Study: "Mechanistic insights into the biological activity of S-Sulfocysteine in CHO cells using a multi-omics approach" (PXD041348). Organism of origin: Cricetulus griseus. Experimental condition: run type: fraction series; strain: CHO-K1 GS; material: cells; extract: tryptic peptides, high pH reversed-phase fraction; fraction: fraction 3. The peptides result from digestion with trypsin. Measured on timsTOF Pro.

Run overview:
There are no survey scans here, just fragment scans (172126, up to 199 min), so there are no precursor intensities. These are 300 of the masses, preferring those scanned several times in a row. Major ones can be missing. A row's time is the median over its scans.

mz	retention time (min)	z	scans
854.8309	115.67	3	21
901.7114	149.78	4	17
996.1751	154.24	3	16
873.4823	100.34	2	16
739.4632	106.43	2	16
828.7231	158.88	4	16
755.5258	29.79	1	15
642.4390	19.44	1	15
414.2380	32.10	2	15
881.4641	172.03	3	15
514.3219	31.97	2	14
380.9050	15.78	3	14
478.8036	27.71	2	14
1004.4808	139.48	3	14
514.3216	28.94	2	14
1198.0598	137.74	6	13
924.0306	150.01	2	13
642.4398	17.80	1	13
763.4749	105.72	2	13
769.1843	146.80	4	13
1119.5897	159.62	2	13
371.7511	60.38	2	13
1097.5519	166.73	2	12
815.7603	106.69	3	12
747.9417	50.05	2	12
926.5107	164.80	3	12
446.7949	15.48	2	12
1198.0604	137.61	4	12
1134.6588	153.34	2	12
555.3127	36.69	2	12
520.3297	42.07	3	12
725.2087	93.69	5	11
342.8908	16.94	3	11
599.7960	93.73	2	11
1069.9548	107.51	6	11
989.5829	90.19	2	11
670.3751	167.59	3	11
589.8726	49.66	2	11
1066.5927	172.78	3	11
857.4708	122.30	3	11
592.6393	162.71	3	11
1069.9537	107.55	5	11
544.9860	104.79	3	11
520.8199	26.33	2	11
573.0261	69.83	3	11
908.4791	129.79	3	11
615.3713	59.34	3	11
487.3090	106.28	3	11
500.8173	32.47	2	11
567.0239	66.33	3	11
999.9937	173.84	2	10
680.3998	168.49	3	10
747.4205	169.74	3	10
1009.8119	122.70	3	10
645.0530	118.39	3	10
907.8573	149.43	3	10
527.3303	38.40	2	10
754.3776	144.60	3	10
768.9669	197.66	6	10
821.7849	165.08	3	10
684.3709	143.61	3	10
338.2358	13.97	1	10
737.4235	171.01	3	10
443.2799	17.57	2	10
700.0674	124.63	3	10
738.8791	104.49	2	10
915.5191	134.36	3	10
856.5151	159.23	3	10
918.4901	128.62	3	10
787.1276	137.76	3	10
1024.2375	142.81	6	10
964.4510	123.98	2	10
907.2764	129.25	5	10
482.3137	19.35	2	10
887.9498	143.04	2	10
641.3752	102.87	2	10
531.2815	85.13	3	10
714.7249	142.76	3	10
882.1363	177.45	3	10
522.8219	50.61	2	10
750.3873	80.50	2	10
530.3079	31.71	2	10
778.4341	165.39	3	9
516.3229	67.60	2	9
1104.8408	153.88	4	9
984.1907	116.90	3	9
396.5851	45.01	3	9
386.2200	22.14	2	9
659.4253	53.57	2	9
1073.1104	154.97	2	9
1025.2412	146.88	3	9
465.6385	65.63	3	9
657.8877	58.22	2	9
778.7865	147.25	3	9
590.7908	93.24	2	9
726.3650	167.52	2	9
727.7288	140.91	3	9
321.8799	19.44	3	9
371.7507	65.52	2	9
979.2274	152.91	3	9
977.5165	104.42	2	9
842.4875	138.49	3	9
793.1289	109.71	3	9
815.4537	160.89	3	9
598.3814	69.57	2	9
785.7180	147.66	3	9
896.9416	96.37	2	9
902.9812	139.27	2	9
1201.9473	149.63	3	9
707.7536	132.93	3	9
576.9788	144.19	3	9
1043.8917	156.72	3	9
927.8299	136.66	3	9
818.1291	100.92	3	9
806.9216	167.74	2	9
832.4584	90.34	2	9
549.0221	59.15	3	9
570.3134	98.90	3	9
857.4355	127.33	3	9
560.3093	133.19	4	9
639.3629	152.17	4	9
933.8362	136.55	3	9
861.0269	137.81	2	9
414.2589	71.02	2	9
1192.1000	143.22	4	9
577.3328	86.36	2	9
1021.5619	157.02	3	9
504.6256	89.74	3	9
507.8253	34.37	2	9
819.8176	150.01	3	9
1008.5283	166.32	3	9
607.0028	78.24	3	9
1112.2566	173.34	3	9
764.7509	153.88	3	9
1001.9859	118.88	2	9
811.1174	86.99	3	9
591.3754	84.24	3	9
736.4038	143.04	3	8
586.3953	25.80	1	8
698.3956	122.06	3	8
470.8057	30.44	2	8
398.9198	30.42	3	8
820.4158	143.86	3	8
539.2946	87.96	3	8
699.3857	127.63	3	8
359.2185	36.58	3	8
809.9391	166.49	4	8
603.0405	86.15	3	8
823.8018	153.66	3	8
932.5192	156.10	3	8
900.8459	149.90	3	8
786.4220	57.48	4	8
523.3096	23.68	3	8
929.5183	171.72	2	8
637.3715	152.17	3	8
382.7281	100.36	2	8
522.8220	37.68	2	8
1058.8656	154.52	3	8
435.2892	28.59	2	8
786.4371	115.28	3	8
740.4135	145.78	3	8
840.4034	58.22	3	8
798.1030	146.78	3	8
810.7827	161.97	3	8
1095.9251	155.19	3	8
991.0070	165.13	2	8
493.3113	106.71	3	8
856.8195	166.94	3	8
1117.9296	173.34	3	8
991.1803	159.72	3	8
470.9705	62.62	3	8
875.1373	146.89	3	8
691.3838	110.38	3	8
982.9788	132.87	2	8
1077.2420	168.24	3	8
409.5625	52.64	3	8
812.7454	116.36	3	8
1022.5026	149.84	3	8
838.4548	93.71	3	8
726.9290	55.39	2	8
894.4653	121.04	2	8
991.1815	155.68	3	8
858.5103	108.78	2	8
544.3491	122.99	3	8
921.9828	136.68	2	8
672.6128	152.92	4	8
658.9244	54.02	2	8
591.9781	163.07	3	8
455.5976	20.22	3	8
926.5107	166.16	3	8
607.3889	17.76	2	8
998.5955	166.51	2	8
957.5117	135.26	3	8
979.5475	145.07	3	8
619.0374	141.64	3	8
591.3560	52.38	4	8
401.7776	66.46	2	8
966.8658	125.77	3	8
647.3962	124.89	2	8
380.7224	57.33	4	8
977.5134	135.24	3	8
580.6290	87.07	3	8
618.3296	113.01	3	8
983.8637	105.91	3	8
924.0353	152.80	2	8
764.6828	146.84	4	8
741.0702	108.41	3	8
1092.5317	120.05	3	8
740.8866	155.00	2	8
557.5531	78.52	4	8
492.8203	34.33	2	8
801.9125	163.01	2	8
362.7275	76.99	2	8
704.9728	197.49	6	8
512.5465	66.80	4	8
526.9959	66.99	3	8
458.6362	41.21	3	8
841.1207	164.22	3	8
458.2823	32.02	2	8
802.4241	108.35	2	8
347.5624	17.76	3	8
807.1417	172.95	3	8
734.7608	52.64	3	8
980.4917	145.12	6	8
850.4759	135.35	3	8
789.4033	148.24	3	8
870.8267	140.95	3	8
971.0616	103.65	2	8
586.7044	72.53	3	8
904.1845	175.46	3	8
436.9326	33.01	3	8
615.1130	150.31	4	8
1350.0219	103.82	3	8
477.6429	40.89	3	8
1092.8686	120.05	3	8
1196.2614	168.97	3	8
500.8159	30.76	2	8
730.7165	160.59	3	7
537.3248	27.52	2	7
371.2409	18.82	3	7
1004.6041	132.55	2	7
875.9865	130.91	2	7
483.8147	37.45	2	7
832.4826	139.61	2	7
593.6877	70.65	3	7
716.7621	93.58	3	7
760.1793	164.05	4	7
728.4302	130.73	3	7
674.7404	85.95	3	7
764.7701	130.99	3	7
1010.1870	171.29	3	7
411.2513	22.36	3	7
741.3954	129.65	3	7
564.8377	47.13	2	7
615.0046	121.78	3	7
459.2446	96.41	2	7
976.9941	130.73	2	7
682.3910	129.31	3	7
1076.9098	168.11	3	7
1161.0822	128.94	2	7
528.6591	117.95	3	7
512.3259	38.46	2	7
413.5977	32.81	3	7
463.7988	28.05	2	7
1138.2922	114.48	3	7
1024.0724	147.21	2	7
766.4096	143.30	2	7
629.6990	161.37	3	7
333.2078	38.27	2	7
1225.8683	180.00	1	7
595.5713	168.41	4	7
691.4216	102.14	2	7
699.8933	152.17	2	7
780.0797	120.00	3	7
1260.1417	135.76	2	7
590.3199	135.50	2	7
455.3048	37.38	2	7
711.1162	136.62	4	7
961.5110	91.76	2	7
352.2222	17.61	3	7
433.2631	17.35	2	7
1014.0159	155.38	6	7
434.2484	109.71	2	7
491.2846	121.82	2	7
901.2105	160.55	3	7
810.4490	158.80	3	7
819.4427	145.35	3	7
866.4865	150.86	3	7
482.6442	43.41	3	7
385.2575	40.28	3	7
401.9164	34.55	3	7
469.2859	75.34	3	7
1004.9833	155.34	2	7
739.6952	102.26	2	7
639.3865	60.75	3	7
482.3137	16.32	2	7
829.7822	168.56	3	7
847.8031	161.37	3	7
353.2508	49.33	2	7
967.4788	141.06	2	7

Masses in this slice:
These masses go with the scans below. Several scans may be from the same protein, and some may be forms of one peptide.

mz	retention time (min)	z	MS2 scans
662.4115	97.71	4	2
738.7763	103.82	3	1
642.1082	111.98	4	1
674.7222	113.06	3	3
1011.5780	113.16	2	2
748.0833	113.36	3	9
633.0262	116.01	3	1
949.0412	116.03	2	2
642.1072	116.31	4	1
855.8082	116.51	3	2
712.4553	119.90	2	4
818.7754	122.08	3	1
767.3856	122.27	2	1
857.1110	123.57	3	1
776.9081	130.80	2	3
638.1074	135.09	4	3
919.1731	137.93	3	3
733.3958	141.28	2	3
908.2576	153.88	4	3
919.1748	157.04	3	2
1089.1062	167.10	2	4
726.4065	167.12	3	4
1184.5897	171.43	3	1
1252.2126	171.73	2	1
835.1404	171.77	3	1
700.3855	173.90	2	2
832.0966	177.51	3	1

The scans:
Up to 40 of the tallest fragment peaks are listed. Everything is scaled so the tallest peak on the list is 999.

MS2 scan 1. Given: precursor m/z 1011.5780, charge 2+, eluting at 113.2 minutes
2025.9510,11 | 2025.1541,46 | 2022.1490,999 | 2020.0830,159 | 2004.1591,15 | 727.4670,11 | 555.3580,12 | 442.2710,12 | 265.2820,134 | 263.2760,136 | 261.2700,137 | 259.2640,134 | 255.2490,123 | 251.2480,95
Proposed sequence: [TMTpro]-HITPDQLADLYK[TMTpro]
Certainty: 0.90
From: phosphopyruvate hydratase (LOC113830659, A0A9J7JD91)
Peaks accounted for: 442.2710 is b1 | 555.3580 is b2 | 727.4670 is y3 | 2022.1490 is precursor

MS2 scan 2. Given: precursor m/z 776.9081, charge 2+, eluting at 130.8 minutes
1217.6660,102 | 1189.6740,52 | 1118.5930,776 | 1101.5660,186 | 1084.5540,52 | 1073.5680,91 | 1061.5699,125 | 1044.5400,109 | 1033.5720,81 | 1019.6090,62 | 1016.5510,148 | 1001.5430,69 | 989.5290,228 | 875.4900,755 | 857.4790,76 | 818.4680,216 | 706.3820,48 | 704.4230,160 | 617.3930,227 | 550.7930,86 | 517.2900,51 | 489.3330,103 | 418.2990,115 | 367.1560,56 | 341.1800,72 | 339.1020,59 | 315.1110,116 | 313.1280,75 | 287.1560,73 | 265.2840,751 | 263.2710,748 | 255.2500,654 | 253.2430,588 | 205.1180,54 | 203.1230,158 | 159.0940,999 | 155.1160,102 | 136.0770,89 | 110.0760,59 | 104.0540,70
Proposed sequence: [TMTpro]-LAQSNGWGVMVS
Certainty: 0.99
From: phosphopyruvate hydratase (LOC113830659, A0A9J7JD91)
Peaks accounted for: 104.0540 is immonium M | 159.0940 is immonium W | 205.1180 is y2 | 418.2990 is b1 | 489.3330 is b2 | 617.3930 is b3 | 704.4230 is b4 | 818.4680 is b5 | 857.4790 is b6-18 | 875.4900 is b6 | 1033.5720 is a7 | 1044.5400 is b7-17 | 1061.5699 is b7 | 1101.5660 is b8-17 | 1118.5930 is b8 | 1217.6660 is b9

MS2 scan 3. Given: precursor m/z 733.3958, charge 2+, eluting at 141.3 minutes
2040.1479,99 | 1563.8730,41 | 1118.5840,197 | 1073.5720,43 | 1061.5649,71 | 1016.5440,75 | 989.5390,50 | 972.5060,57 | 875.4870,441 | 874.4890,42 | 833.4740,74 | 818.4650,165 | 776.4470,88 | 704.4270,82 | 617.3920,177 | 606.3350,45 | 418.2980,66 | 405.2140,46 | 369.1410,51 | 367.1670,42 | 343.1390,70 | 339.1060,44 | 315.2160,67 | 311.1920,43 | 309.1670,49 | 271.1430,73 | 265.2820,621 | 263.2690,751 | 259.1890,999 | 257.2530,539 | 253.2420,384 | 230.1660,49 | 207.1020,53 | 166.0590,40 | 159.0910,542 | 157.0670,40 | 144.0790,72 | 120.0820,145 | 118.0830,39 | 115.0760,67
Relative to scan 2, the neutral mass is about 87.02 Da lighter. Recurring here: scan 2's b1, b3, b4, b5, b6, b7 and b8.
Proposed sequence: [TMTpro]-LAQSNGWGVMV
Certainty: 0.99
From: phosphopyruvate hydratase (LOC113830659, A0A9J7JD91)
Peaks accounted for: 159.0910 is immonium W | 405.2140 is y4 | 418.2980 is b1 | 617.3920 is b3 | 704.4270 is b4 | 818.4650 is b5 | 875.4870 is b6 | 1061.5649 is b7 | 1118.5840 is b8

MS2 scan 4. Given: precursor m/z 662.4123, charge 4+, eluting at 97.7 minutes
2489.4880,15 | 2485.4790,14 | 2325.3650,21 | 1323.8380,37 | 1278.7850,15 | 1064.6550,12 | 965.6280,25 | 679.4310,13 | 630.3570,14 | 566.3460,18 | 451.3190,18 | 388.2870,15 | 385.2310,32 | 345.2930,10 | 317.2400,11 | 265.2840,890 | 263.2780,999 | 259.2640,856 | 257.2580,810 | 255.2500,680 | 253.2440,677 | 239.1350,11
Proposed sequence: [TMTpro]-K[TMTpro]LDVVDQEK[TMTpro]IDK[TMTpro]
Certainty: 0.90
From: phosphopyruvate hydratase (LOC113830659, A0A9J7JD91)
Peaks accounted for: 451.3190 is y1 | 566.3460 is y2 | 679.4310 is y3 | 965.6280 is b3 | 1278.7850 is b6

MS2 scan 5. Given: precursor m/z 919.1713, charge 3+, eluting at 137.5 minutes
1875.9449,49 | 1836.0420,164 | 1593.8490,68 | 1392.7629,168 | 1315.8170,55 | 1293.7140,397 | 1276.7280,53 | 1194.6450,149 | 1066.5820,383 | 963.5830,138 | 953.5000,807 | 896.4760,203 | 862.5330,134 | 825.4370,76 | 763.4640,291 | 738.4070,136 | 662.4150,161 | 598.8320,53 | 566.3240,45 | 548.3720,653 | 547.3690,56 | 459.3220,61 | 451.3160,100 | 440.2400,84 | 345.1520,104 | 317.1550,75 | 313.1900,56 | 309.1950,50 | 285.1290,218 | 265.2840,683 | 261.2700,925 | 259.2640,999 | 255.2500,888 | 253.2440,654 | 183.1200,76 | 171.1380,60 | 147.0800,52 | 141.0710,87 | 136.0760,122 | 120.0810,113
Proposed sequence: [TMTpro]-NFTASAGIQVVGDDLTVTNPK[TMTpro]
Certainty: 0.99
From: phosphopyruvate hydratase (LOC113830659, A0A9J7JD91)
Peaks accounted for: 120.0810 is immonium F | 451.3160 is y1 | 548.3720 is y2 | 566.3240 is b2 | 662.4150 is y3 | 738.4070 is b4 | 763.4640 is y4 | 825.4370 is b5 | 862.5330 is y5 | 896.4760 is b6 | 953.5000 is b7 | 963.5830 is y6 | 1066.5820 is b8 | 1194.6450 is b9 | 1293.7140 is b10 | 1392.7629 is b11 | 1875.9449 is b16-18

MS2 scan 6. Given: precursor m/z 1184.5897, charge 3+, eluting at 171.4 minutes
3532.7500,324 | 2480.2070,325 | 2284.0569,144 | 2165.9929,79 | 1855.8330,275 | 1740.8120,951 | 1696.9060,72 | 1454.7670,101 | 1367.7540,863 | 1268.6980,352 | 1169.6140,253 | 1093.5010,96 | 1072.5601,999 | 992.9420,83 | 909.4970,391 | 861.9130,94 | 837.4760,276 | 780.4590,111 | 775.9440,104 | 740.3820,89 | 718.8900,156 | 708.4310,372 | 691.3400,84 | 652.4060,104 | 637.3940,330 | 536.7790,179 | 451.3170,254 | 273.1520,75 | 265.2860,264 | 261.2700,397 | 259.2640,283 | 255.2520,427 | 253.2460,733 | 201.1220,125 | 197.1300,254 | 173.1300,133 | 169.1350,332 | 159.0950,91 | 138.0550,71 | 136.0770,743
Proposed sequence: [TMTpro]-SFIQEYPVVSIEDPFDQDDWEAWK[TMTpro]
Certainty: 0.99
From: phosphopyruvate hydratase (LOC113830659, A0A9J7JD91)
Peaks accounted for: 136.0770 is immonium Y | 201.1220 is SI internal | 451.3170 is y1 | 637.3940 is y2 | 652.4060 is b3 | 691.3400 is y8^2+ | 708.4310 is y3 | 780.4590 is b4 | 837.4760 is y4 | 861.9130 is y11-18^2+ | 909.4970 is b5 | 992.9420 is y13^2+ | 1072.5601 is b6 | 1169.6140 is b7 | 1268.6980 is b8 | 1367.7540 is b9 | 1454.7670 is b10 | 1696.9060 is b12 | 1740.8120 is y11 | 1855.8330 is y12 | 2284.0569 is y16 | 2480.2070 is y18

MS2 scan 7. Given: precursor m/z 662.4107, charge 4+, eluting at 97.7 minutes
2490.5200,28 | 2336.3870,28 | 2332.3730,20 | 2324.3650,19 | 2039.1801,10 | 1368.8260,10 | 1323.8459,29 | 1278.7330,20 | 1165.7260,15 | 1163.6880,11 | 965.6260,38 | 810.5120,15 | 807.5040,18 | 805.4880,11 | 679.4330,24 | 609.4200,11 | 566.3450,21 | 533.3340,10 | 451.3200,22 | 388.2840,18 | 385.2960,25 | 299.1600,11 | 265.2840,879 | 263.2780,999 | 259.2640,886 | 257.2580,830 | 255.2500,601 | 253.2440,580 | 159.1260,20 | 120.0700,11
The same precursor as scan 4 and at about the same time. Recurring here: that scan's b3, y1, y2 and y3.
Proposed sequence: [TMTpro]-K[TMTpro]LDVVDQEK[TMTpro]IDK[TMTpro]
Certainty: 0.90
From: phosphopyruvate hydratase (LOC113830659, A0A9J7JD91)
Peaks accounted for: 451.3200 is y1 | 566.3450 is y2 | 679.4330 is y3 | 965.6260 is b3 | 1368.8260 is y6

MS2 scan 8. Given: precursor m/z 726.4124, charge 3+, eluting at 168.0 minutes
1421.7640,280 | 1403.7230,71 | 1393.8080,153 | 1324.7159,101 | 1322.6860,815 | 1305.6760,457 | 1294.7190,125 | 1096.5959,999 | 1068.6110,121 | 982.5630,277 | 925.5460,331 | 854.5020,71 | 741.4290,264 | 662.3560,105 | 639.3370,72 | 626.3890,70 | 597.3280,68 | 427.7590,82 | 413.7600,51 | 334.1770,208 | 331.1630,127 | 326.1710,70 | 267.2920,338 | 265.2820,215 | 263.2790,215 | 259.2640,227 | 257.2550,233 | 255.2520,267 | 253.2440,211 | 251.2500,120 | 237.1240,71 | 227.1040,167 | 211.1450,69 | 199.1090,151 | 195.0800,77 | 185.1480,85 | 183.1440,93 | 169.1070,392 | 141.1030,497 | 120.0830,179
Proposed sequence: [TMTpro]-HIADLAGNPEVILPVPAF
Certainty: 0.99
From: phosphopyruvate hydratase (LOC113830659, A0A9J7JD91)
Peaks accounted for: 120.0830 is immonium F | 199.1090 is PE-28 internal | 211.1450 is LP internal | 227.1040 is PE internal | 237.1240 is y2 | 326.1710 is PEV internal | 334.1770 is y3 | 427.7590 is b5^2+ | 597.3280 is b9^2+ | 626.3890 is b3 | 741.4290 is b4 | 854.5020 is b5 | 925.5460 is b6 | 982.5630 is b7 | 1068.6110 is a8 | 1096.5959 is b8 | 1305.6760 is b10-17 | 1322.6860 is b10 | 1421.7640 is b11

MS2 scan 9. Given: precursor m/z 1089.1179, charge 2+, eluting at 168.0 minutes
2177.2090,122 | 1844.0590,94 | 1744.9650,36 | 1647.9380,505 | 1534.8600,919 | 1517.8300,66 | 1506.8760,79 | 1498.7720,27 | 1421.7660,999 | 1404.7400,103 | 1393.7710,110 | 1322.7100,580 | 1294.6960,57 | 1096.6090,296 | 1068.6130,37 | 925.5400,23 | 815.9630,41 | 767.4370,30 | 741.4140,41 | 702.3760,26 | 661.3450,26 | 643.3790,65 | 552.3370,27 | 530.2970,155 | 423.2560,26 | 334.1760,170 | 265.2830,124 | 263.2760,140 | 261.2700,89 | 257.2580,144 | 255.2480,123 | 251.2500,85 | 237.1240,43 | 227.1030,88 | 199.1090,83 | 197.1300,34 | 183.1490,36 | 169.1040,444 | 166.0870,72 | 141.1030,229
Same neutral mass as scan 8, in a different charge state and at about the same time. Shared peaks include that scan's b4, b6, b8, b10, b11, y2 and y3.
Proposed sequence: [TMTpro]-HIADLAGNPEVILPVPAF
Certainty: 0.99
From: phosphopyruvate hydratase (LOC113830659, A0A9J7JD91)
Peaks accounted for: 166.0870 is y1 | 197.1300 is PV internal | 199.1090 is PE-28 internal | 227.1030 is PE internal | 237.1240 is y2 | 334.1760 is y3 | 530.2970 is y5 | 552.3370 is PEVIL internal | 643.3790 is y6 | 702.3760 is b11-18^2+ | 741.4140 is b4 | 815.9630 is b13-17^2+ | 925.5400 is b6 | 1068.6130 is a8 | 1096.6090 is b8 | 1322.7100 is b10 | 1393.7710 is a11 | 1404.7400 is b11-17 | 1421.7660 is b11 | 1517.8300 is b12-17 | 1534.8600 is b12 | 1647.9380 is b13 | 1744.9650 is b14 | 1844.0590 is b15

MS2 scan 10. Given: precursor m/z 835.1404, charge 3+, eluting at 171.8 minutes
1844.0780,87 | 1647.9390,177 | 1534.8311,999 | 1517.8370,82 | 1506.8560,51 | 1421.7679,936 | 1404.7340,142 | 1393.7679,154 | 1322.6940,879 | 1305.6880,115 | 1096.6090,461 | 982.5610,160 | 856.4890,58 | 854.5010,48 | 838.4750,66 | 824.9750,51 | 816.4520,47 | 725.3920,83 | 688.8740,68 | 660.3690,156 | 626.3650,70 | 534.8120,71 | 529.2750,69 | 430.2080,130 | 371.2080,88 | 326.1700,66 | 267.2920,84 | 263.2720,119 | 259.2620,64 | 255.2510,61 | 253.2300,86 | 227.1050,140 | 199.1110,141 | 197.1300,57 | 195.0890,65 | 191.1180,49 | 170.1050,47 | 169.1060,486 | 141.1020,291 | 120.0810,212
Against scan 9, this peptide measures about 326.18 Da heavier. The peaks in common include scan 9's b8, b10, b11, b12, b13 and b15. Moved by the same mass: scan 9's y3 to 660.3690 (y6 here), y5 to 856.4890 (y8 here).
Proposed sequence: [TMTpro]-HIADLAGNPEVILPVPAFNVI
Certainty: 0.90
From: phosphopyruvate hydratase (LOC113830659, A0A9J7JD91)
Peaks accounted for: 120.0810 is immonium F | 326.1700 is PEV internal | 371.2080 is b4^2+ | 430.2080 is PAFN internal | 529.2750 is PAFNV internal | 660.3690 is y6 | 854.5010 is b5 | 856.4890 is y8 | 982.5610 is b7 | 1096.6090 is b8 | 1305.6880 is b10-17 | 1322.6940 is b10 | 1393.7679 is a11 | 1404.7340 is b11-17 | 1421.7679 is b11 | 1506.8560 is a12 | 1517.8370 is b12-17 | 1534.8311 is b12 | 1647.9390 is b13 | 1844.0780 is b15

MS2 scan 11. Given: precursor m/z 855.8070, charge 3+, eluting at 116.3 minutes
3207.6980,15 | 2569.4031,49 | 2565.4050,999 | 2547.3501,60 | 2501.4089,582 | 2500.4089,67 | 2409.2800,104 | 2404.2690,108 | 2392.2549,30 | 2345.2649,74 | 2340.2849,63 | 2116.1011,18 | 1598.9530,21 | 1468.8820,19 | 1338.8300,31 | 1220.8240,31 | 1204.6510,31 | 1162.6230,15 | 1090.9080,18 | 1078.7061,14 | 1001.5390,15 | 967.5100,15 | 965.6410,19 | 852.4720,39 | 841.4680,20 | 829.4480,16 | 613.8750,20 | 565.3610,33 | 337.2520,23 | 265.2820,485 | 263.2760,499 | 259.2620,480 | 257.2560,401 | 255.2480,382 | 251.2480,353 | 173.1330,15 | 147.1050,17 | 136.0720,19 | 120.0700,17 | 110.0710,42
Proposed sequence: [TMTpro]-IDK[TMTpro]LM[Oxidation]IEMDGTENK[TMTpro]
Certainty: 0.80
Other contenders: [TMTpro]-IDK[TMTpro]LMIEM[Oxidation]DGTENK[TMTpro], probability 0.05
Localization is not certain.
From: phosphopyruvate hydratase (LOC113830659, A0A9J7JD91)
Peaks accounted for, taking the likeliest candidate: 565.3610 is y2 | 852.4720 is y5 | 967.5100 is y6 | 1078.7061 is b4 | 1338.8300 is b6 | 2565.4050 is precursor

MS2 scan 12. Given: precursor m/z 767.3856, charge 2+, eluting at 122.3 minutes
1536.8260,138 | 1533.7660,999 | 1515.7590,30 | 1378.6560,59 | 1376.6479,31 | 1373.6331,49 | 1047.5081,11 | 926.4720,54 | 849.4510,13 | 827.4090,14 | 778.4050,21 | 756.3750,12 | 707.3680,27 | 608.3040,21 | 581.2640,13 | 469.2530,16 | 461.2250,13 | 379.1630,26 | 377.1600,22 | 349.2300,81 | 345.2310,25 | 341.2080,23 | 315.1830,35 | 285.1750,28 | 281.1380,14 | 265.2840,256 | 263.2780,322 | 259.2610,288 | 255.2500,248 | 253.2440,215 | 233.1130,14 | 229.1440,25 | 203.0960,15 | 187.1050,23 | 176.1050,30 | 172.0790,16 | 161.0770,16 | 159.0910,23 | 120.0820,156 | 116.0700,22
Proposed sequence: [TMTpro]-GMDVAASEFFR
Certainty: 0.85
Other contenders: something else, probability 0.15
From: phosphopyruvate hydratase (LOC113830659, A0A9J7JD91)
Peaks accounted for: 120.0820 is immonium F | 469.2530 is y3 | 581.2640 is y4-17 | 608.3040 is b3 | 707.3680 is b4 | 756.3750 is y6 | 778.4050 is b5 | 827.4090 is y7 | 849.4510 is b6 | 926.4720 is y8 | 1047.5081 is b8-18 | 1533.7660 is precursor

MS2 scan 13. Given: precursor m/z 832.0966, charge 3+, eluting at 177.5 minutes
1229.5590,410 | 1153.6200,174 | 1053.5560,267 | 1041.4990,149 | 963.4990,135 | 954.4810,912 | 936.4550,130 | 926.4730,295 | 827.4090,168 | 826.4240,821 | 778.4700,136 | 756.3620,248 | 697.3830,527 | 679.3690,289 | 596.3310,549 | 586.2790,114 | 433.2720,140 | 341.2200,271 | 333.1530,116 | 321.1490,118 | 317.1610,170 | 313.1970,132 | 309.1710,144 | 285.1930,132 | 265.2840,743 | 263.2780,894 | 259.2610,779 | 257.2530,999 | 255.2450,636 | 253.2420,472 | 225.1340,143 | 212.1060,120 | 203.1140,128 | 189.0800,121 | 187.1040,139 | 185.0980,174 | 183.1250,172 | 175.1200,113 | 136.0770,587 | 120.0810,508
Against scan 12, the neutral mass is about 960.51 Da heavier. Shared peaks include scan 12's y6, y7 and y8.
Proposed sequence: [TMTpro]-AGYTEQVVIGMDVAASEFFR
Certainty: 0.99
From: phosphopyruvate hydratase (LOC113830659, A0A9J7JD91)
Peaks accounted for: 120.0810 is immonium F | 136.0770 is immonium Y | 175.1200 is y1 | 433.2720 is b2 | 596.3310 is b3 | 679.3690 is b4-18 | 697.3830 is b4 | 756.3620 is y6 | 826.4240 is b5 | 827.4090 is y7 | 926.4730 is y8 | 954.4810 is b6 | 1041.4990 is y9 | 1053.5560 is b7 | 1229.5590 is y11

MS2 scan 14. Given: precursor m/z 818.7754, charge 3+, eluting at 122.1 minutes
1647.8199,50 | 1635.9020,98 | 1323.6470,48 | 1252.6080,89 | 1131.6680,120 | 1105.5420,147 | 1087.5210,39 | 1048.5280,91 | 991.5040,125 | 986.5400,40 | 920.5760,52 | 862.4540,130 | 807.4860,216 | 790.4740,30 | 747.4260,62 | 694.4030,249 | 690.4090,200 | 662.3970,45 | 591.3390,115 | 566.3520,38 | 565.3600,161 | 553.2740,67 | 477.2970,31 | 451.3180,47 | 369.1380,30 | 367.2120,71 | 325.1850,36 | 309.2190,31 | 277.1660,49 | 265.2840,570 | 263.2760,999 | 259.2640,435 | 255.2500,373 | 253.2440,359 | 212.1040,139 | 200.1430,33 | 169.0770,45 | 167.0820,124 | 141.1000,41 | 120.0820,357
Proposed sequence: [TMTpro]-ATNVGDEGGFAPNILENK[TMTpro]
Certainty: 0.99
From: phosphopyruvate hydratase (LOC113830659, A0A9J7JD91)
Peaks accounted for: 120.0820 is immonium F | 325.1850 is PNI internal | 451.3180 is y1 | 477.2970 is b2 | 565.3600 is y2 | 591.3390 is b3 | 690.4090 is b4 | 694.4030 is y3 | 747.4260 is b5 | 807.4860 is y4 | 862.4540 is b6 | 920.5760 is y5 | 991.5040 is b7 | 1048.5280 is b8 | 1087.5210 is b9-18 | 1105.5420 is b9 | 1131.6680 is y7 | 1252.6080 is b10 | 1323.6470 is b11 | 1647.8199 is b14

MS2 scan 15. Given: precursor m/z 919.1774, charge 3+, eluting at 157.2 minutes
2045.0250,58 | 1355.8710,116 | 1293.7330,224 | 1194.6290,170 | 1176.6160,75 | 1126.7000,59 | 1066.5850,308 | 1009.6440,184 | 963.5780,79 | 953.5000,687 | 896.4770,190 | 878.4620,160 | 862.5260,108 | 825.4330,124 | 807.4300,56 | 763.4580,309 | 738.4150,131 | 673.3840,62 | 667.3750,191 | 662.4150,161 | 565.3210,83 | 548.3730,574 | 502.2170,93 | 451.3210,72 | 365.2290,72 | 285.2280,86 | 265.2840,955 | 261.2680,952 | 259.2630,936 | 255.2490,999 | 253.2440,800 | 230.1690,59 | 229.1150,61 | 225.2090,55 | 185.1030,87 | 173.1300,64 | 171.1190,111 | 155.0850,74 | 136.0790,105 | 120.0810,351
The same precursor as scan 5, but 20 min later. Shared peaks include scan 5's b9, b10, y1, y2, y3, y4, y5 and y6.
Proposed sequence: [TMTpro]-NFTASAGIQVVGDDLTVTNPK[TMTpro]
Certainty: 0.99
From: phosphopyruvate hydratase (LOC113830659, A0A9J7JD91)
Peaks accounted for: 120.0810 is immonium F | 451.3210 is y1 | 548.3730 is y2 | 662.4150 is y3 | 667.3750 is b3 | 738.4150 is b4 | 763.4580 is y4 | 807.4300 is b5-18 | 825.4330 is b5 | 862.5260 is y5 | 878.4620 is b6-18 | 896.4770 is b6 | 953.5000 is b7 | 963.5780 is y6 | 1066.5850 is b8 | 1176.6160 is b9-18 | 1194.6290 is b9 | 1293.7330 is b10

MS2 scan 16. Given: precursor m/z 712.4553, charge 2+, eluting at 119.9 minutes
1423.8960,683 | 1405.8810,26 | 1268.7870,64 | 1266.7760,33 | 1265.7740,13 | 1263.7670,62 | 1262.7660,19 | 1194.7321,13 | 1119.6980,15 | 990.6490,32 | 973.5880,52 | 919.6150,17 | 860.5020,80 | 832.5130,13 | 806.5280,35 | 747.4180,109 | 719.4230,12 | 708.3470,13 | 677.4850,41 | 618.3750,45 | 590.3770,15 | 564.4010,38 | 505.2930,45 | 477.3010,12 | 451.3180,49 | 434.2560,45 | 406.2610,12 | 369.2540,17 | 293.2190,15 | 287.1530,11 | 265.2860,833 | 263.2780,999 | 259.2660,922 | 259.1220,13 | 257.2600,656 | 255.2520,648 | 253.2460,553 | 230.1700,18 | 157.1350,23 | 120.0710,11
Proposed sequence: [TMTpro]-EALELLK[TMTpro]
Certainty: 0.90
From: phosphopyruvate hydratase (LOC113830659, A0A9J7JD91)
Peaks accounted for: 406.2610 is a1 | 434.2560 is b1 | 451.3180 is y1 | 477.3010 is a2 | 505.2930 is b2 | 564.4010 is y2 | 590.3770 is a3 | 618.3750 is b3 | 677.4850 is y3 | 719.4230 is a4 | 747.4180 is b4 | 806.5280 is y4 | 832.5130 is a5 | 860.5020 is b5 | 919.6150 is y5 | 973.5880 is b6 | 990.6490 is y6 | 1423.8960 is precursor

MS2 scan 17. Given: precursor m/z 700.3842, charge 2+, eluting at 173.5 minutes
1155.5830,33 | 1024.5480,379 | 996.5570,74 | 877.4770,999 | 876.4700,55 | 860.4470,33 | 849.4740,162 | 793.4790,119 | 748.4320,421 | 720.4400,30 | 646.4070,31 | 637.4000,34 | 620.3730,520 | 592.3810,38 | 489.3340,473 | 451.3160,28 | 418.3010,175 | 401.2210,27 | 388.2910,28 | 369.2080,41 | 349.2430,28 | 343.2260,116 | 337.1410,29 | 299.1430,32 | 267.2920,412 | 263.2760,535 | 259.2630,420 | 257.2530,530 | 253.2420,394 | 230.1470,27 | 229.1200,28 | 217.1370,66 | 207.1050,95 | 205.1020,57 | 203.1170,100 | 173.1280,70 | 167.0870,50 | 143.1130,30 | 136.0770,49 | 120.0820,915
Proposed sequence: [TMTpro]-LAMQEFMIL
Certainty: 0.99
From: phosphopyruvate hydratase (LOC113830659, A0A9J7JD91)
Peaks accounted for: 120.0820 is immonium F | 418.3010 is b1 | 489.3340 is b2 | 592.3810 is a3 | 620.3730 is b3 | 720.4400 is a4 | 748.4320 is b4 | 849.4740 is a5 | 860.4470 is b5-17 | 877.4770 is b5 | 1024.5480 is b6 | 1155.5830 is b7

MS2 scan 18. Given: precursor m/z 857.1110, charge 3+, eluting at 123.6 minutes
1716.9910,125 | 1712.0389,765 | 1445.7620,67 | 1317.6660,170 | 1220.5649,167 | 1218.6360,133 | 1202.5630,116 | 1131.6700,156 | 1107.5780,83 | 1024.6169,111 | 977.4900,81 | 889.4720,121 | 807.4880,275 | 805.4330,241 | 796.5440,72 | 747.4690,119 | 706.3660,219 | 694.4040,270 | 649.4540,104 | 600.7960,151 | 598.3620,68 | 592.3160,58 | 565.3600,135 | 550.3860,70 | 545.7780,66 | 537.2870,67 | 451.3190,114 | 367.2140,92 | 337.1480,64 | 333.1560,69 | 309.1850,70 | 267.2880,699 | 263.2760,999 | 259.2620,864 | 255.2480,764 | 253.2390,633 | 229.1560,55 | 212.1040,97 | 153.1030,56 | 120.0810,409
Relative to scan 14, the neutral mass is about 115.01 Da heavier. Recurring here: that scan's y1, y2, y3, y4 and y7. Moved by the same mass: that scan's b2 to 592.3160 (b3 here), b4 to 805.4330 (b5 here), b9 to 1220.5649 (b10 here).
Proposed sequence: [TMTpro]-DATNVGDEGGFAPNILENK[TMTpro]
Certainty: 0.90
From: phosphopyruvate hydratase (LOC113830659, A0A9J7JD91)
Peaks accounted for: 120.0810 is immonium F | 333.1560 is GGFA internal | 451.3190 is y1 | 565.3600 is y2 | 592.3160 is b3 | 694.4040 is y3 | 706.3660 is b4 | 805.4330 is b5 | 807.4880 is y4 | 977.4900 is b7 | 1131.6700 is y7 | 1202.5630 is b10-18 | 1220.5649 is b10
Probably mixed in: [TMTpro]-GHVFEESQVAGTPMFVVK[TMTpro], 3+, precursor 857.47. Ions: 550.3860 is y2 | 598.3620 is b3 | 649.4540 is y3 | 1024.6169 is y6 | 1317.6660 is b9

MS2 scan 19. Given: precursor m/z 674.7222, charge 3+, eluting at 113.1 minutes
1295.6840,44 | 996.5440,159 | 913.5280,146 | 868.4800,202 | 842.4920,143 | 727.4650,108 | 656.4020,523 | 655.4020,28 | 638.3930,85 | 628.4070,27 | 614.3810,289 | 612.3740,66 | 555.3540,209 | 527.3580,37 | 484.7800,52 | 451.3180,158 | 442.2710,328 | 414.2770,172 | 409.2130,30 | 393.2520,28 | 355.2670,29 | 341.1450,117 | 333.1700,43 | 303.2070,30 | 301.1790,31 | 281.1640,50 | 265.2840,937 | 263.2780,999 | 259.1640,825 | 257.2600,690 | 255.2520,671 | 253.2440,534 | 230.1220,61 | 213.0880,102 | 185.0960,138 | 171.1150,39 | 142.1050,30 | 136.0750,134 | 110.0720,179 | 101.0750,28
The same neutral mass as scan 1, in a different charge state and at about the same time. The peaks in common include that scan's b1, b2 and y3.
Proposed sequence: [TMTpro]-HITPDQLADLYK[TMTpro]
Certainty: 0.99
From: phosphopyruvate hydratase (LOC113830659, A0A9J7JD91)
Peaks accounted for: 110.0720 is immonium H | 136.0750 is immonium Y | 341.1450 is PDQ internal | 414.2770 is a1 | 442.2710 is b1 | 451.3180 is y1 | 527.3580 is a2 | 555.3540 is b2 | 614.3810 is y2 | 628.4070 is a3 | 638.3930 is b3-18 | 656.4020 is b3 | 727.4650 is y3 | 842.4920 is y4 | 868.4800 is b5 | 913.5280 is y5 | 996.5440 is b6 | 1295.6840 is b9

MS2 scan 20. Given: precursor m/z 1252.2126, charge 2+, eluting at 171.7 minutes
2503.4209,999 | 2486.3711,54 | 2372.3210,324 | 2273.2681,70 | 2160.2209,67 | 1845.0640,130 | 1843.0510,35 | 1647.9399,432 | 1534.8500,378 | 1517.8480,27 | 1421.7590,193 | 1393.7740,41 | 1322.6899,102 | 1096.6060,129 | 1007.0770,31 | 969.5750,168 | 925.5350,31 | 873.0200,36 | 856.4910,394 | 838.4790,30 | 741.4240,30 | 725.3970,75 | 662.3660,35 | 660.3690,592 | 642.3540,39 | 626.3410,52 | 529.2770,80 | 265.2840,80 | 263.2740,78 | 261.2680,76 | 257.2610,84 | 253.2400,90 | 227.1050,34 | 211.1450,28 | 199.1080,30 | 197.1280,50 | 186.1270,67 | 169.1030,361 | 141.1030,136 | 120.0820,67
Same neutral mass as scan 10, in a different charge state and at about the same time. The peaks in common include scan 10's b8, b10, b11, b12, b13, y6 and y8.
Proposed sequence: [TMTpro]-HIADLAGNPEVILPVPAFNVI
Certainty: 0.99
From: phosphopyruvate hydratase (LOC113830659, A0A9J7JD91)
Peaks accounted for: 120.0820 is immonium F | 197.1280 is PV internal | 211.1450 is LP internal | 529.2770 is PAFNV internal | 660.3690 is y6 | 741.4240 is b4 | 856.4910 is y8 | 925.5350 is b6 | 969.5750 is y9 | 1096.6060 is b8 | 1322.6899 is b10 | 1393.7740 is a11 | 1421.7590 is b11 | 1534.8500 is b12 | 1647.9399 is b13 | 2273.2681 is b19 | 2372.3210 is b20 | 2503.4209 is precursor

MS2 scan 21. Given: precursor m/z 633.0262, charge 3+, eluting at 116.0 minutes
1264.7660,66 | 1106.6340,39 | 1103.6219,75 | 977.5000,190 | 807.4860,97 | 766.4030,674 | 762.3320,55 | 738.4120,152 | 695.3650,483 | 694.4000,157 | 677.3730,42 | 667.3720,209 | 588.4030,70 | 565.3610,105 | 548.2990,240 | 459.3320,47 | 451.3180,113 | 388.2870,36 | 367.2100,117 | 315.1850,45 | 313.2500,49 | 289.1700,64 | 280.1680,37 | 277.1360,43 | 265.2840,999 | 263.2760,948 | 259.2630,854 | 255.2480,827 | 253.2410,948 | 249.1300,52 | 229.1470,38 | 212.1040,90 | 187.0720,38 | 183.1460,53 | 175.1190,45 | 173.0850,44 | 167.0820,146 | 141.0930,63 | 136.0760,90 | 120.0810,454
Against scan 14, this peptide measures about 557.25 Da lighter. The peaks in common include that scan's y1, y2, y3 and y4. Shifted by that mass: scan 14's b9 to 548.2990 (b3 here), b10 to 695.3650 (b4 here), b11 to 766.4030 (b5 here).
Proposed sequence: [TMTpro]-EGGFAPNILENK[TMTpro]
Certainty: 0.99
From: phosphopyruvate hydratase (LOC113830659, A0A9J7JD91)
Peaks accounted for: 120.0810 is immonium F | 451.3180 is y1 | 548.2990 is b3 | 565.3610 is y2 | 667.3720 is a4 | 677.3730 is y3-17 | 694.4000 is y3 | 695.3650 is b4 | 738.4120 is a5 | 766.4030 is b5 | 807.4860 is y4 | 977.5000 is b7

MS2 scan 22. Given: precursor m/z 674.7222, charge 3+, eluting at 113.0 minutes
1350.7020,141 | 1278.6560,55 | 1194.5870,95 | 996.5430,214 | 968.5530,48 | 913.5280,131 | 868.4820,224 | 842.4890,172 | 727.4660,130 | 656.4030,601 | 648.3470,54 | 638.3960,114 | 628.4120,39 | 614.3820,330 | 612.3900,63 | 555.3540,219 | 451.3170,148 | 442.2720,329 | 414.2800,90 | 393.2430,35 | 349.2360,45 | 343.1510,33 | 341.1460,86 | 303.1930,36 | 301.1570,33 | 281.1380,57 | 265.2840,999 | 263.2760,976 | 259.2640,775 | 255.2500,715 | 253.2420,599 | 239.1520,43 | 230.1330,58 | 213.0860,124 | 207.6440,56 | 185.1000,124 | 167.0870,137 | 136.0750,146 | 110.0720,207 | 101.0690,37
The same precursor as scan 19 and at about the same time. Recurring here: scan 19's b3, b5, b6, y1, y2, y3, y4 and y5.
Proposed sequence: [TMTpro]-HITPDQLADLYK[TMTpro]
Certainty: 0.99
From: phosphopyruvate hydratase (LOC113830659, A0A9J7JD91)
Peaks accounted for: 101.0690 is immonium Q | 110.0720 is immonium H | 136.0750 is immonium Y | 341.1460 is PDQ internal | 414.2800 is a1 | 442.2720 is b1 | 451.3170 is y1 | 555.3540 is b2 | 614.3820 is y2 | 628.4120 is a3 | 638.3960 is b3-18 | 648.3470 is b9^2+ | 656.4030 is b3 | 727.4660 is y3 | 842.4890 is y4 | 868.4820 is b5 | 913.5280 is y5 | 996.5430 is b6 | 1278.6560 is b9-17

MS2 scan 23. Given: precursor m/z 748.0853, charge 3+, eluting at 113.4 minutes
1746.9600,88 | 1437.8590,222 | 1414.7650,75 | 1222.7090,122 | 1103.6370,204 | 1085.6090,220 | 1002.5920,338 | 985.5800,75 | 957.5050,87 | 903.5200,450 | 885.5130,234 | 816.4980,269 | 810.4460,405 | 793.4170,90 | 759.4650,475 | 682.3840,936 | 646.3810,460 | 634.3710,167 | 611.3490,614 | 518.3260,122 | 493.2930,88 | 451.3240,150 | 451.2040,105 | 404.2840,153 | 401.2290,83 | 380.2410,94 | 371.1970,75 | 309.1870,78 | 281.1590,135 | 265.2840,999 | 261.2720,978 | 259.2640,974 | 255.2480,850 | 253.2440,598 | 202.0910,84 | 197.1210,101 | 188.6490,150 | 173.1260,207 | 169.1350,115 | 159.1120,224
Proposed sequence: [TMTpro]-VNQIGSVTESLQAC[Carbamidomethyl]K[TMTpro]
Certainty: 0.75
Other contenders: [TMTpro]-VNQIGSVTESIQAC[Carbamidomethyl]K[TMTpro], probability 0.25
These differ only by I and L, which have the same mass.
From: phosphopyruvate hydratase (LOC113830659, A0A9J7JD91)
Peaks accounted for, taking the likeliest candidate: 404.2840 is b1 | 451.3240 is y1 | 518.3260 is b2 | 611.3490 is y2 | 646.3810 is b3 | 682.3840 is y3 | 759.4650 is b4 | 793.4170 is y4-17 | 810.4460 is y4 | 816.4980 is b5 | 885.5130 is b6-18 | 903.5200 is b6 | 985.5800 is b7-17 | 1002.5920 is b7 | 1085.6090 is b8-18 | 1103.6370 is b8 | 1414.7650 is b11-18

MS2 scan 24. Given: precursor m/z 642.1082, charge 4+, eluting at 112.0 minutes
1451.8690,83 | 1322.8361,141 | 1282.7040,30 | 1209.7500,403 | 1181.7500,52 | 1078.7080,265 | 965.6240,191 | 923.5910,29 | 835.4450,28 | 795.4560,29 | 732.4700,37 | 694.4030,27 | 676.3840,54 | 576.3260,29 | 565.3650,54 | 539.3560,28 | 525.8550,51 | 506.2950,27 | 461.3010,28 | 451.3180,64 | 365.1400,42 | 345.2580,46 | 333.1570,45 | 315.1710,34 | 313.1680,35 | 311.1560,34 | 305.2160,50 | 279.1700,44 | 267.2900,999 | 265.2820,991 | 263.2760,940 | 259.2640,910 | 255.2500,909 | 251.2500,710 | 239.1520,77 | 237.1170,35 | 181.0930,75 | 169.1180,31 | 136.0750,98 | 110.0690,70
Proposed sequence: [TMTpro]-IDK[TMTpro]LMIEM[Oxidation]DGTENK[TMTpro]
Certainty: 0.99
From: phosphopyruvate hydratase (LOC113830659, A0A9J7JD91)
Peaks accounted for: 305.2160 is whole tag | 451.3180 is y1 | 565.3650 is y2 | 694.4030 is y3 | 795.4560 is y4 | 835.4450 is y5-17 | 965.6240 is b3 | 1078.7080 is b4 | 1181.7500 is a5 | 1209.7500 is b5 | 1322.8361 is b6 | 1451.8690 is b7

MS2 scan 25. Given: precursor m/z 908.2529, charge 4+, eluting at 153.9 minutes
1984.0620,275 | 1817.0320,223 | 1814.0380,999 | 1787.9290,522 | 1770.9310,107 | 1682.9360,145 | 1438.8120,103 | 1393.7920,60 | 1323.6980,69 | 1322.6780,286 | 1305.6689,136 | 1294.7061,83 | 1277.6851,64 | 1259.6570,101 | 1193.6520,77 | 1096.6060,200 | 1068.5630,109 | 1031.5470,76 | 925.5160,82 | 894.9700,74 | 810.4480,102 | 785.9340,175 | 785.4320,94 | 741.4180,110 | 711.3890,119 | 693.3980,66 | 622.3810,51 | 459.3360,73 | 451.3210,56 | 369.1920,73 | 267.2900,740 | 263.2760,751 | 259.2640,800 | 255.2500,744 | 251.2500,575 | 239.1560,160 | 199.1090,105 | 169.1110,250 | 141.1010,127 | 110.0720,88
Compared with scan 20, the neutral mass is about 1126.57 Da heavier. Recurring here: scan 20's b4, b8 and b10.
Proposed sequence: [TMTpro]-HIADLAGNPEVILPVPAFNVINGGSHAGNK[TMTpro]
Certainty: 0.90
From: phosphopyruvate hydratase (LOC113830659, A0A9J7JD91)
Peaks accounted for: 110.0720 is immonium H | 451.3210 is y1 | 622.3810 is y3 | 711.3890 is b11^2+ | 741.4180 is b4 | 1031.5470 is y8 | 1096.6060 is b8 | 1193.6520 is b9 | 1294.7061 is a10 | 1305.6689 is b10-17 | 1322.6780 is b10

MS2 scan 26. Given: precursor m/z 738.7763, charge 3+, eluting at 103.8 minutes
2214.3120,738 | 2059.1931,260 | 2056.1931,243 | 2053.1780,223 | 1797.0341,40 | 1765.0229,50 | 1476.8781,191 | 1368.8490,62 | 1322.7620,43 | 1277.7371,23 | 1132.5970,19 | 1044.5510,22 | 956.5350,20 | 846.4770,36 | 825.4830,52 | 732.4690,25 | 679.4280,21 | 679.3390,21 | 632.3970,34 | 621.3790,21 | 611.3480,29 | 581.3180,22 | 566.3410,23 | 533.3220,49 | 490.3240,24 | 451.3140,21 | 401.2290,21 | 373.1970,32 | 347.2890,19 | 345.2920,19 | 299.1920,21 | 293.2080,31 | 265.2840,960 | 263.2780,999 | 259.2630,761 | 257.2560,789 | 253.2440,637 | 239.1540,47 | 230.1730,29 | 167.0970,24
Against scan 7, this peptide measures about 432.31 Da lighter. The peaks in common include scan 7's y1, y2, y3 and y6. Moved by the same mass: scan 7's b3 to 533.3220 (b2 here).
Proposed sequence: [TMTpro]-LDVVDQEK[TMTpro]IDK[TMTpro]
Certainty: 0.90
From: phosphopyruvate hydratase (LOC113830659, A0A9J7JD91)
Peaks accounted for: 451.3140 is y1 | 533.3220 is b2 | 566.3410 is y2 | 632.3970 is b3 | 679.4280 is y3 | 846.4770 is b5 | 956.5350 is b6-18 | 1368.8490 is y6 | 1797.0341 is y10 | 2214.3120 is precursor

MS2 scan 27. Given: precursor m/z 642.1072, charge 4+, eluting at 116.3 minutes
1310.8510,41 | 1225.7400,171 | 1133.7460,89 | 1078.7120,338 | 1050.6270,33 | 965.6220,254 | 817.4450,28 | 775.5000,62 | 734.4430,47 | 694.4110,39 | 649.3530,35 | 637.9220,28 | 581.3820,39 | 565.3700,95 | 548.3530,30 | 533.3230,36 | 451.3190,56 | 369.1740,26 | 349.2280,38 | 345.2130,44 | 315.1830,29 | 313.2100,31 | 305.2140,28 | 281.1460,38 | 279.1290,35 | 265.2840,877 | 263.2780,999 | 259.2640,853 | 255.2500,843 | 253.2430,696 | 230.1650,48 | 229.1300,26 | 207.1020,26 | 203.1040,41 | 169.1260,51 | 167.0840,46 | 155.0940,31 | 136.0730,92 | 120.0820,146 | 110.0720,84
Same precursor as scan 24, but 4 min later. A modification may sit on another residue here, which would move the fragments between the two sites. The peaks in common include scan 24's b3, b4, y1, y2 and y3.
Proposed sequence: [TMTpro]-IDK[TMTpro]LM[Oxidation]IEMDGTENK[TMTpro]
Certainty: 0.98
From: phosphopyruvate hydratase (LOC113830659, A0A9J7JD91)
Peaks accounted for: 305.2140 is whole tag | 451.3190 is y1 | 533.3230 is b2 | 565.3700 is y2 | 694.4110 is y3 | 734.4430 is b7^2+ | 965.6220 is b3 | 1078.7120 is b4 | 1225.7400 is b5

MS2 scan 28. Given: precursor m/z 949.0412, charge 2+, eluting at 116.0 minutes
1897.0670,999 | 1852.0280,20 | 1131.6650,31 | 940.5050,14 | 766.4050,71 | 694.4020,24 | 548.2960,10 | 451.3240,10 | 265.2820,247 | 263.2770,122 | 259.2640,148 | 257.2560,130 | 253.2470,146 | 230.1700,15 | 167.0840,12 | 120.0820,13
Same neutral mass as scan 21, at another charge and at about the same time. The peaks in common include scan 21's b3, b5, y1 and y3.
Proposed sequence: [TMTpro]-EGGFAPNILENK[TMTpro]
Certainty: 0.85
Other contenders: something else, probability 0.15
From: phosphopyruvate hydratase (LOC113830659, A0A9J7JD91)
Peaks accounted for: 120.0820 is immonium F | 451.3240 is y1 | 548.2960 is b3 | 694.4020 is y3 | 766.4050 is b5 | 1131.6650 is y7 | 1897.0670 is precursor

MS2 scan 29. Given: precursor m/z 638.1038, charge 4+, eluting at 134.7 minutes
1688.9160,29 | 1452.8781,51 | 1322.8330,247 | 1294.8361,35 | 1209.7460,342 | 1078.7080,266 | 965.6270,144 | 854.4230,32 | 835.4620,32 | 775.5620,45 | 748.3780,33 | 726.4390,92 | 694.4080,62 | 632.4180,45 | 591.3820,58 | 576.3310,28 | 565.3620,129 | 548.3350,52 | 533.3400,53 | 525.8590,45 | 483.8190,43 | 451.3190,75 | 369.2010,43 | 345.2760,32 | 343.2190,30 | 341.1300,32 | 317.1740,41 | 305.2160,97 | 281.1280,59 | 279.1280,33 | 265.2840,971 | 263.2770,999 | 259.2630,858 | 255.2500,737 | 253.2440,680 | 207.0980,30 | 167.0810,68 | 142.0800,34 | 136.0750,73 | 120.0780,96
Against scan 27, the neutral mass is about 16.01 Da lighter. Recurring here: that scan's b3, b4, y1, y2 and y3. Shifted by that mass, divided by the ion's charge: that scan's b5 to 1209.7460, b7^2+ to 726.4390.
Proposed sequence: [TMTpro]-IDK[TMTpro]LMIEMDGTENK[TMTpro]
Certainty: 0.90
From: phosphopyruvate hydratase (LOC113830659, A0A9J7JD91)
Peaks accounted for: 305.2160 is whole tag | 451.3190 is y1 | 548.3350 is y2-17 | 565.3620 is y2 | 694.4080 is y3 | 726.4390 is b7^2+ | 965.6270 is b3 | 1078.7080 is b4 | 1209.7460 is b5 | 1294.8361 is a6 | 1322.8330 is b6

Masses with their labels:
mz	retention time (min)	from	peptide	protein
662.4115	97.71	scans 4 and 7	[TMTpro]-K[TMTpro]LDVVDQEK[TMTpro]IDK[TMTpro]	phosphopyruvate hydratase (A0A9J7JD91)
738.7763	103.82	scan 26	[TMTpro]-LDVVDQEK[TMTpro]IDK[TMTpro]	phosphopyruvate hydratase (A0A9J7JD91)
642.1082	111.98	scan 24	[TMTpro]-IDK[TMTpro]LMIEM[Oxidation]DGTENK[TMTpro]	phosphopyruvate hydratase (A0A9J7JD91)
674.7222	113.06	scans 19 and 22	[TMTpro]-HITPDQLADLYK[TMTpro]	phosphopyruvate hydratase (A0A9J7JD91)
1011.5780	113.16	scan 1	[TMTpro]-HITPDQLADLYK[TMTpro]	phosphopyruvate hydratase (A0A9J7JD91)
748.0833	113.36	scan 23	[TMTpro]-VNQIGSVTESLQAC[Carbamidomethyl]K[TMTpro] (I or L uncertain)	phosphopyruvate hydratase (A0A9J7JD91)
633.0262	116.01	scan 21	[TMTpro]-EGGFAPNILENK[TMTpro]	phosphopyruvate hydratase (A0A9J7JD91)
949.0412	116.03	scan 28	[TMTpro]-EGGFAPNILENK[TMTpro]	phosphopyruvate hydratase (A0A9J7JD91)
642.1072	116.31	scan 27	[TMTpro]-IDK[TMTpro]LM[Oxidation]IEMDGTENK[TMTpro]	phosphopyruvate hydratase (A0A9J7JD91)
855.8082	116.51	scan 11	[TMTpro]-IDK[TMTpro]LM[Oxidation]IEMDGTENK[TMTpro] (site uncertain)	phosphopyruvate hydratase (A0A9J7JD91)
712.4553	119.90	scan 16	[TMTpro]-EALELLK[TMTpro]	phosphopyruvate hydratase (A0A9J7JD91)
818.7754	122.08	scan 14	[TMTpro]-ATNVGDEGGFAPNILENK[TMTpro]	phosphopyruvate hydratase (A0A9J7JD91)
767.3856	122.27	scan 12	[TMTpro]-GMDVAASEFFR	phosphopyruvate hydratase (A0A9J7JD91)
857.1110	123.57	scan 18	[TMTpro]-DATNVGDEGGFAPNILENK[TMTpro]	phosphopyruvate hydratase (A0A9J7JD91)
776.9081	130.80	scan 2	[TMTpro]-LAQSNGWGVMVS	phosphopyruvate hydratase (A0A9J7JD91)
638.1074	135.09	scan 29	[TMTpro]-IDK[TMTpro]LMIEMDGTENK[TMTpro]	phosphopyruvate hydratase (A0A9J7JD91)
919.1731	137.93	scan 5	[TMTpro]-NFTASAGIQVVGDDLTVTNPK[TMTpro]	phosphopyruvate hydratase (A0A9J7JD91)
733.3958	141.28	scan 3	[TMTpro]-LAQSNGWGVMV	phosphopyruvate hydratase (A0A9J7JD91)
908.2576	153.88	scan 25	[TMTpro]-HIADLAGNPEVILPVPAFNVINGGSHAGNK[TMTpro]	phosphopyruvate hydratase (A0A9J7JD91)
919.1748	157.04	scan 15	[TMTpro]-NFTASAGIQVVGDDLTVTNPK[TMTpro]	phosphopyruvate hydratase (A0A9J7JD91)
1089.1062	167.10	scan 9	[TMTpro]-HIADLAGNPEVILPVPAF	phosphopyruvate hydratase (A0A9J7JD91)
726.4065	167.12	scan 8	[TMTpro]-HIADLAGNPEVILPVPAF	phosphopyruvate hydratase (A0A9J7JD91)
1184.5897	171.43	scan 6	[TMTpro]-SFIQEYPVVSIEDPFDQDDWEAWK[TMTpro]	phosphopyruvate hydratase (A0A9J7JD91)
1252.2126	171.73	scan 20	[TMTpro]-HIADLAGNPEVILPVPAFNVI	phosphopyruvate hydratase (A0A9J7JD91)
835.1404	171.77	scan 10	[TMTpro]-HIADLAGNPEVILPVPAFNVI	phosphopyruvate hydratase (A0A9J7JD91)
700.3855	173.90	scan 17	[TMTpro]-LAMQEFMIL	phosphopyruvate hydratase (A0A9J7JD91)
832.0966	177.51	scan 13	[TMTpro]-AGYTEQVVIGMDVAASEFFR	phosphopyruvate hydratase (A0A9J7JD91)

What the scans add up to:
- Scans 1, 2, 3, 4, 5, 6, 7, 8, 9, 10, 11, 12, 13, 14, 15, 16, 17, 18, 19, 20, 21, 22, 23, 24, 25, 26, 27, 28 and 29: 19 peptides of phosphopyruvate hydratase (LOC113830659, A0A9J7JD91). These scans cover residues 81-103, 133-171, 203-228, 234-253, 270-326 and 344-370 of its 434 residues.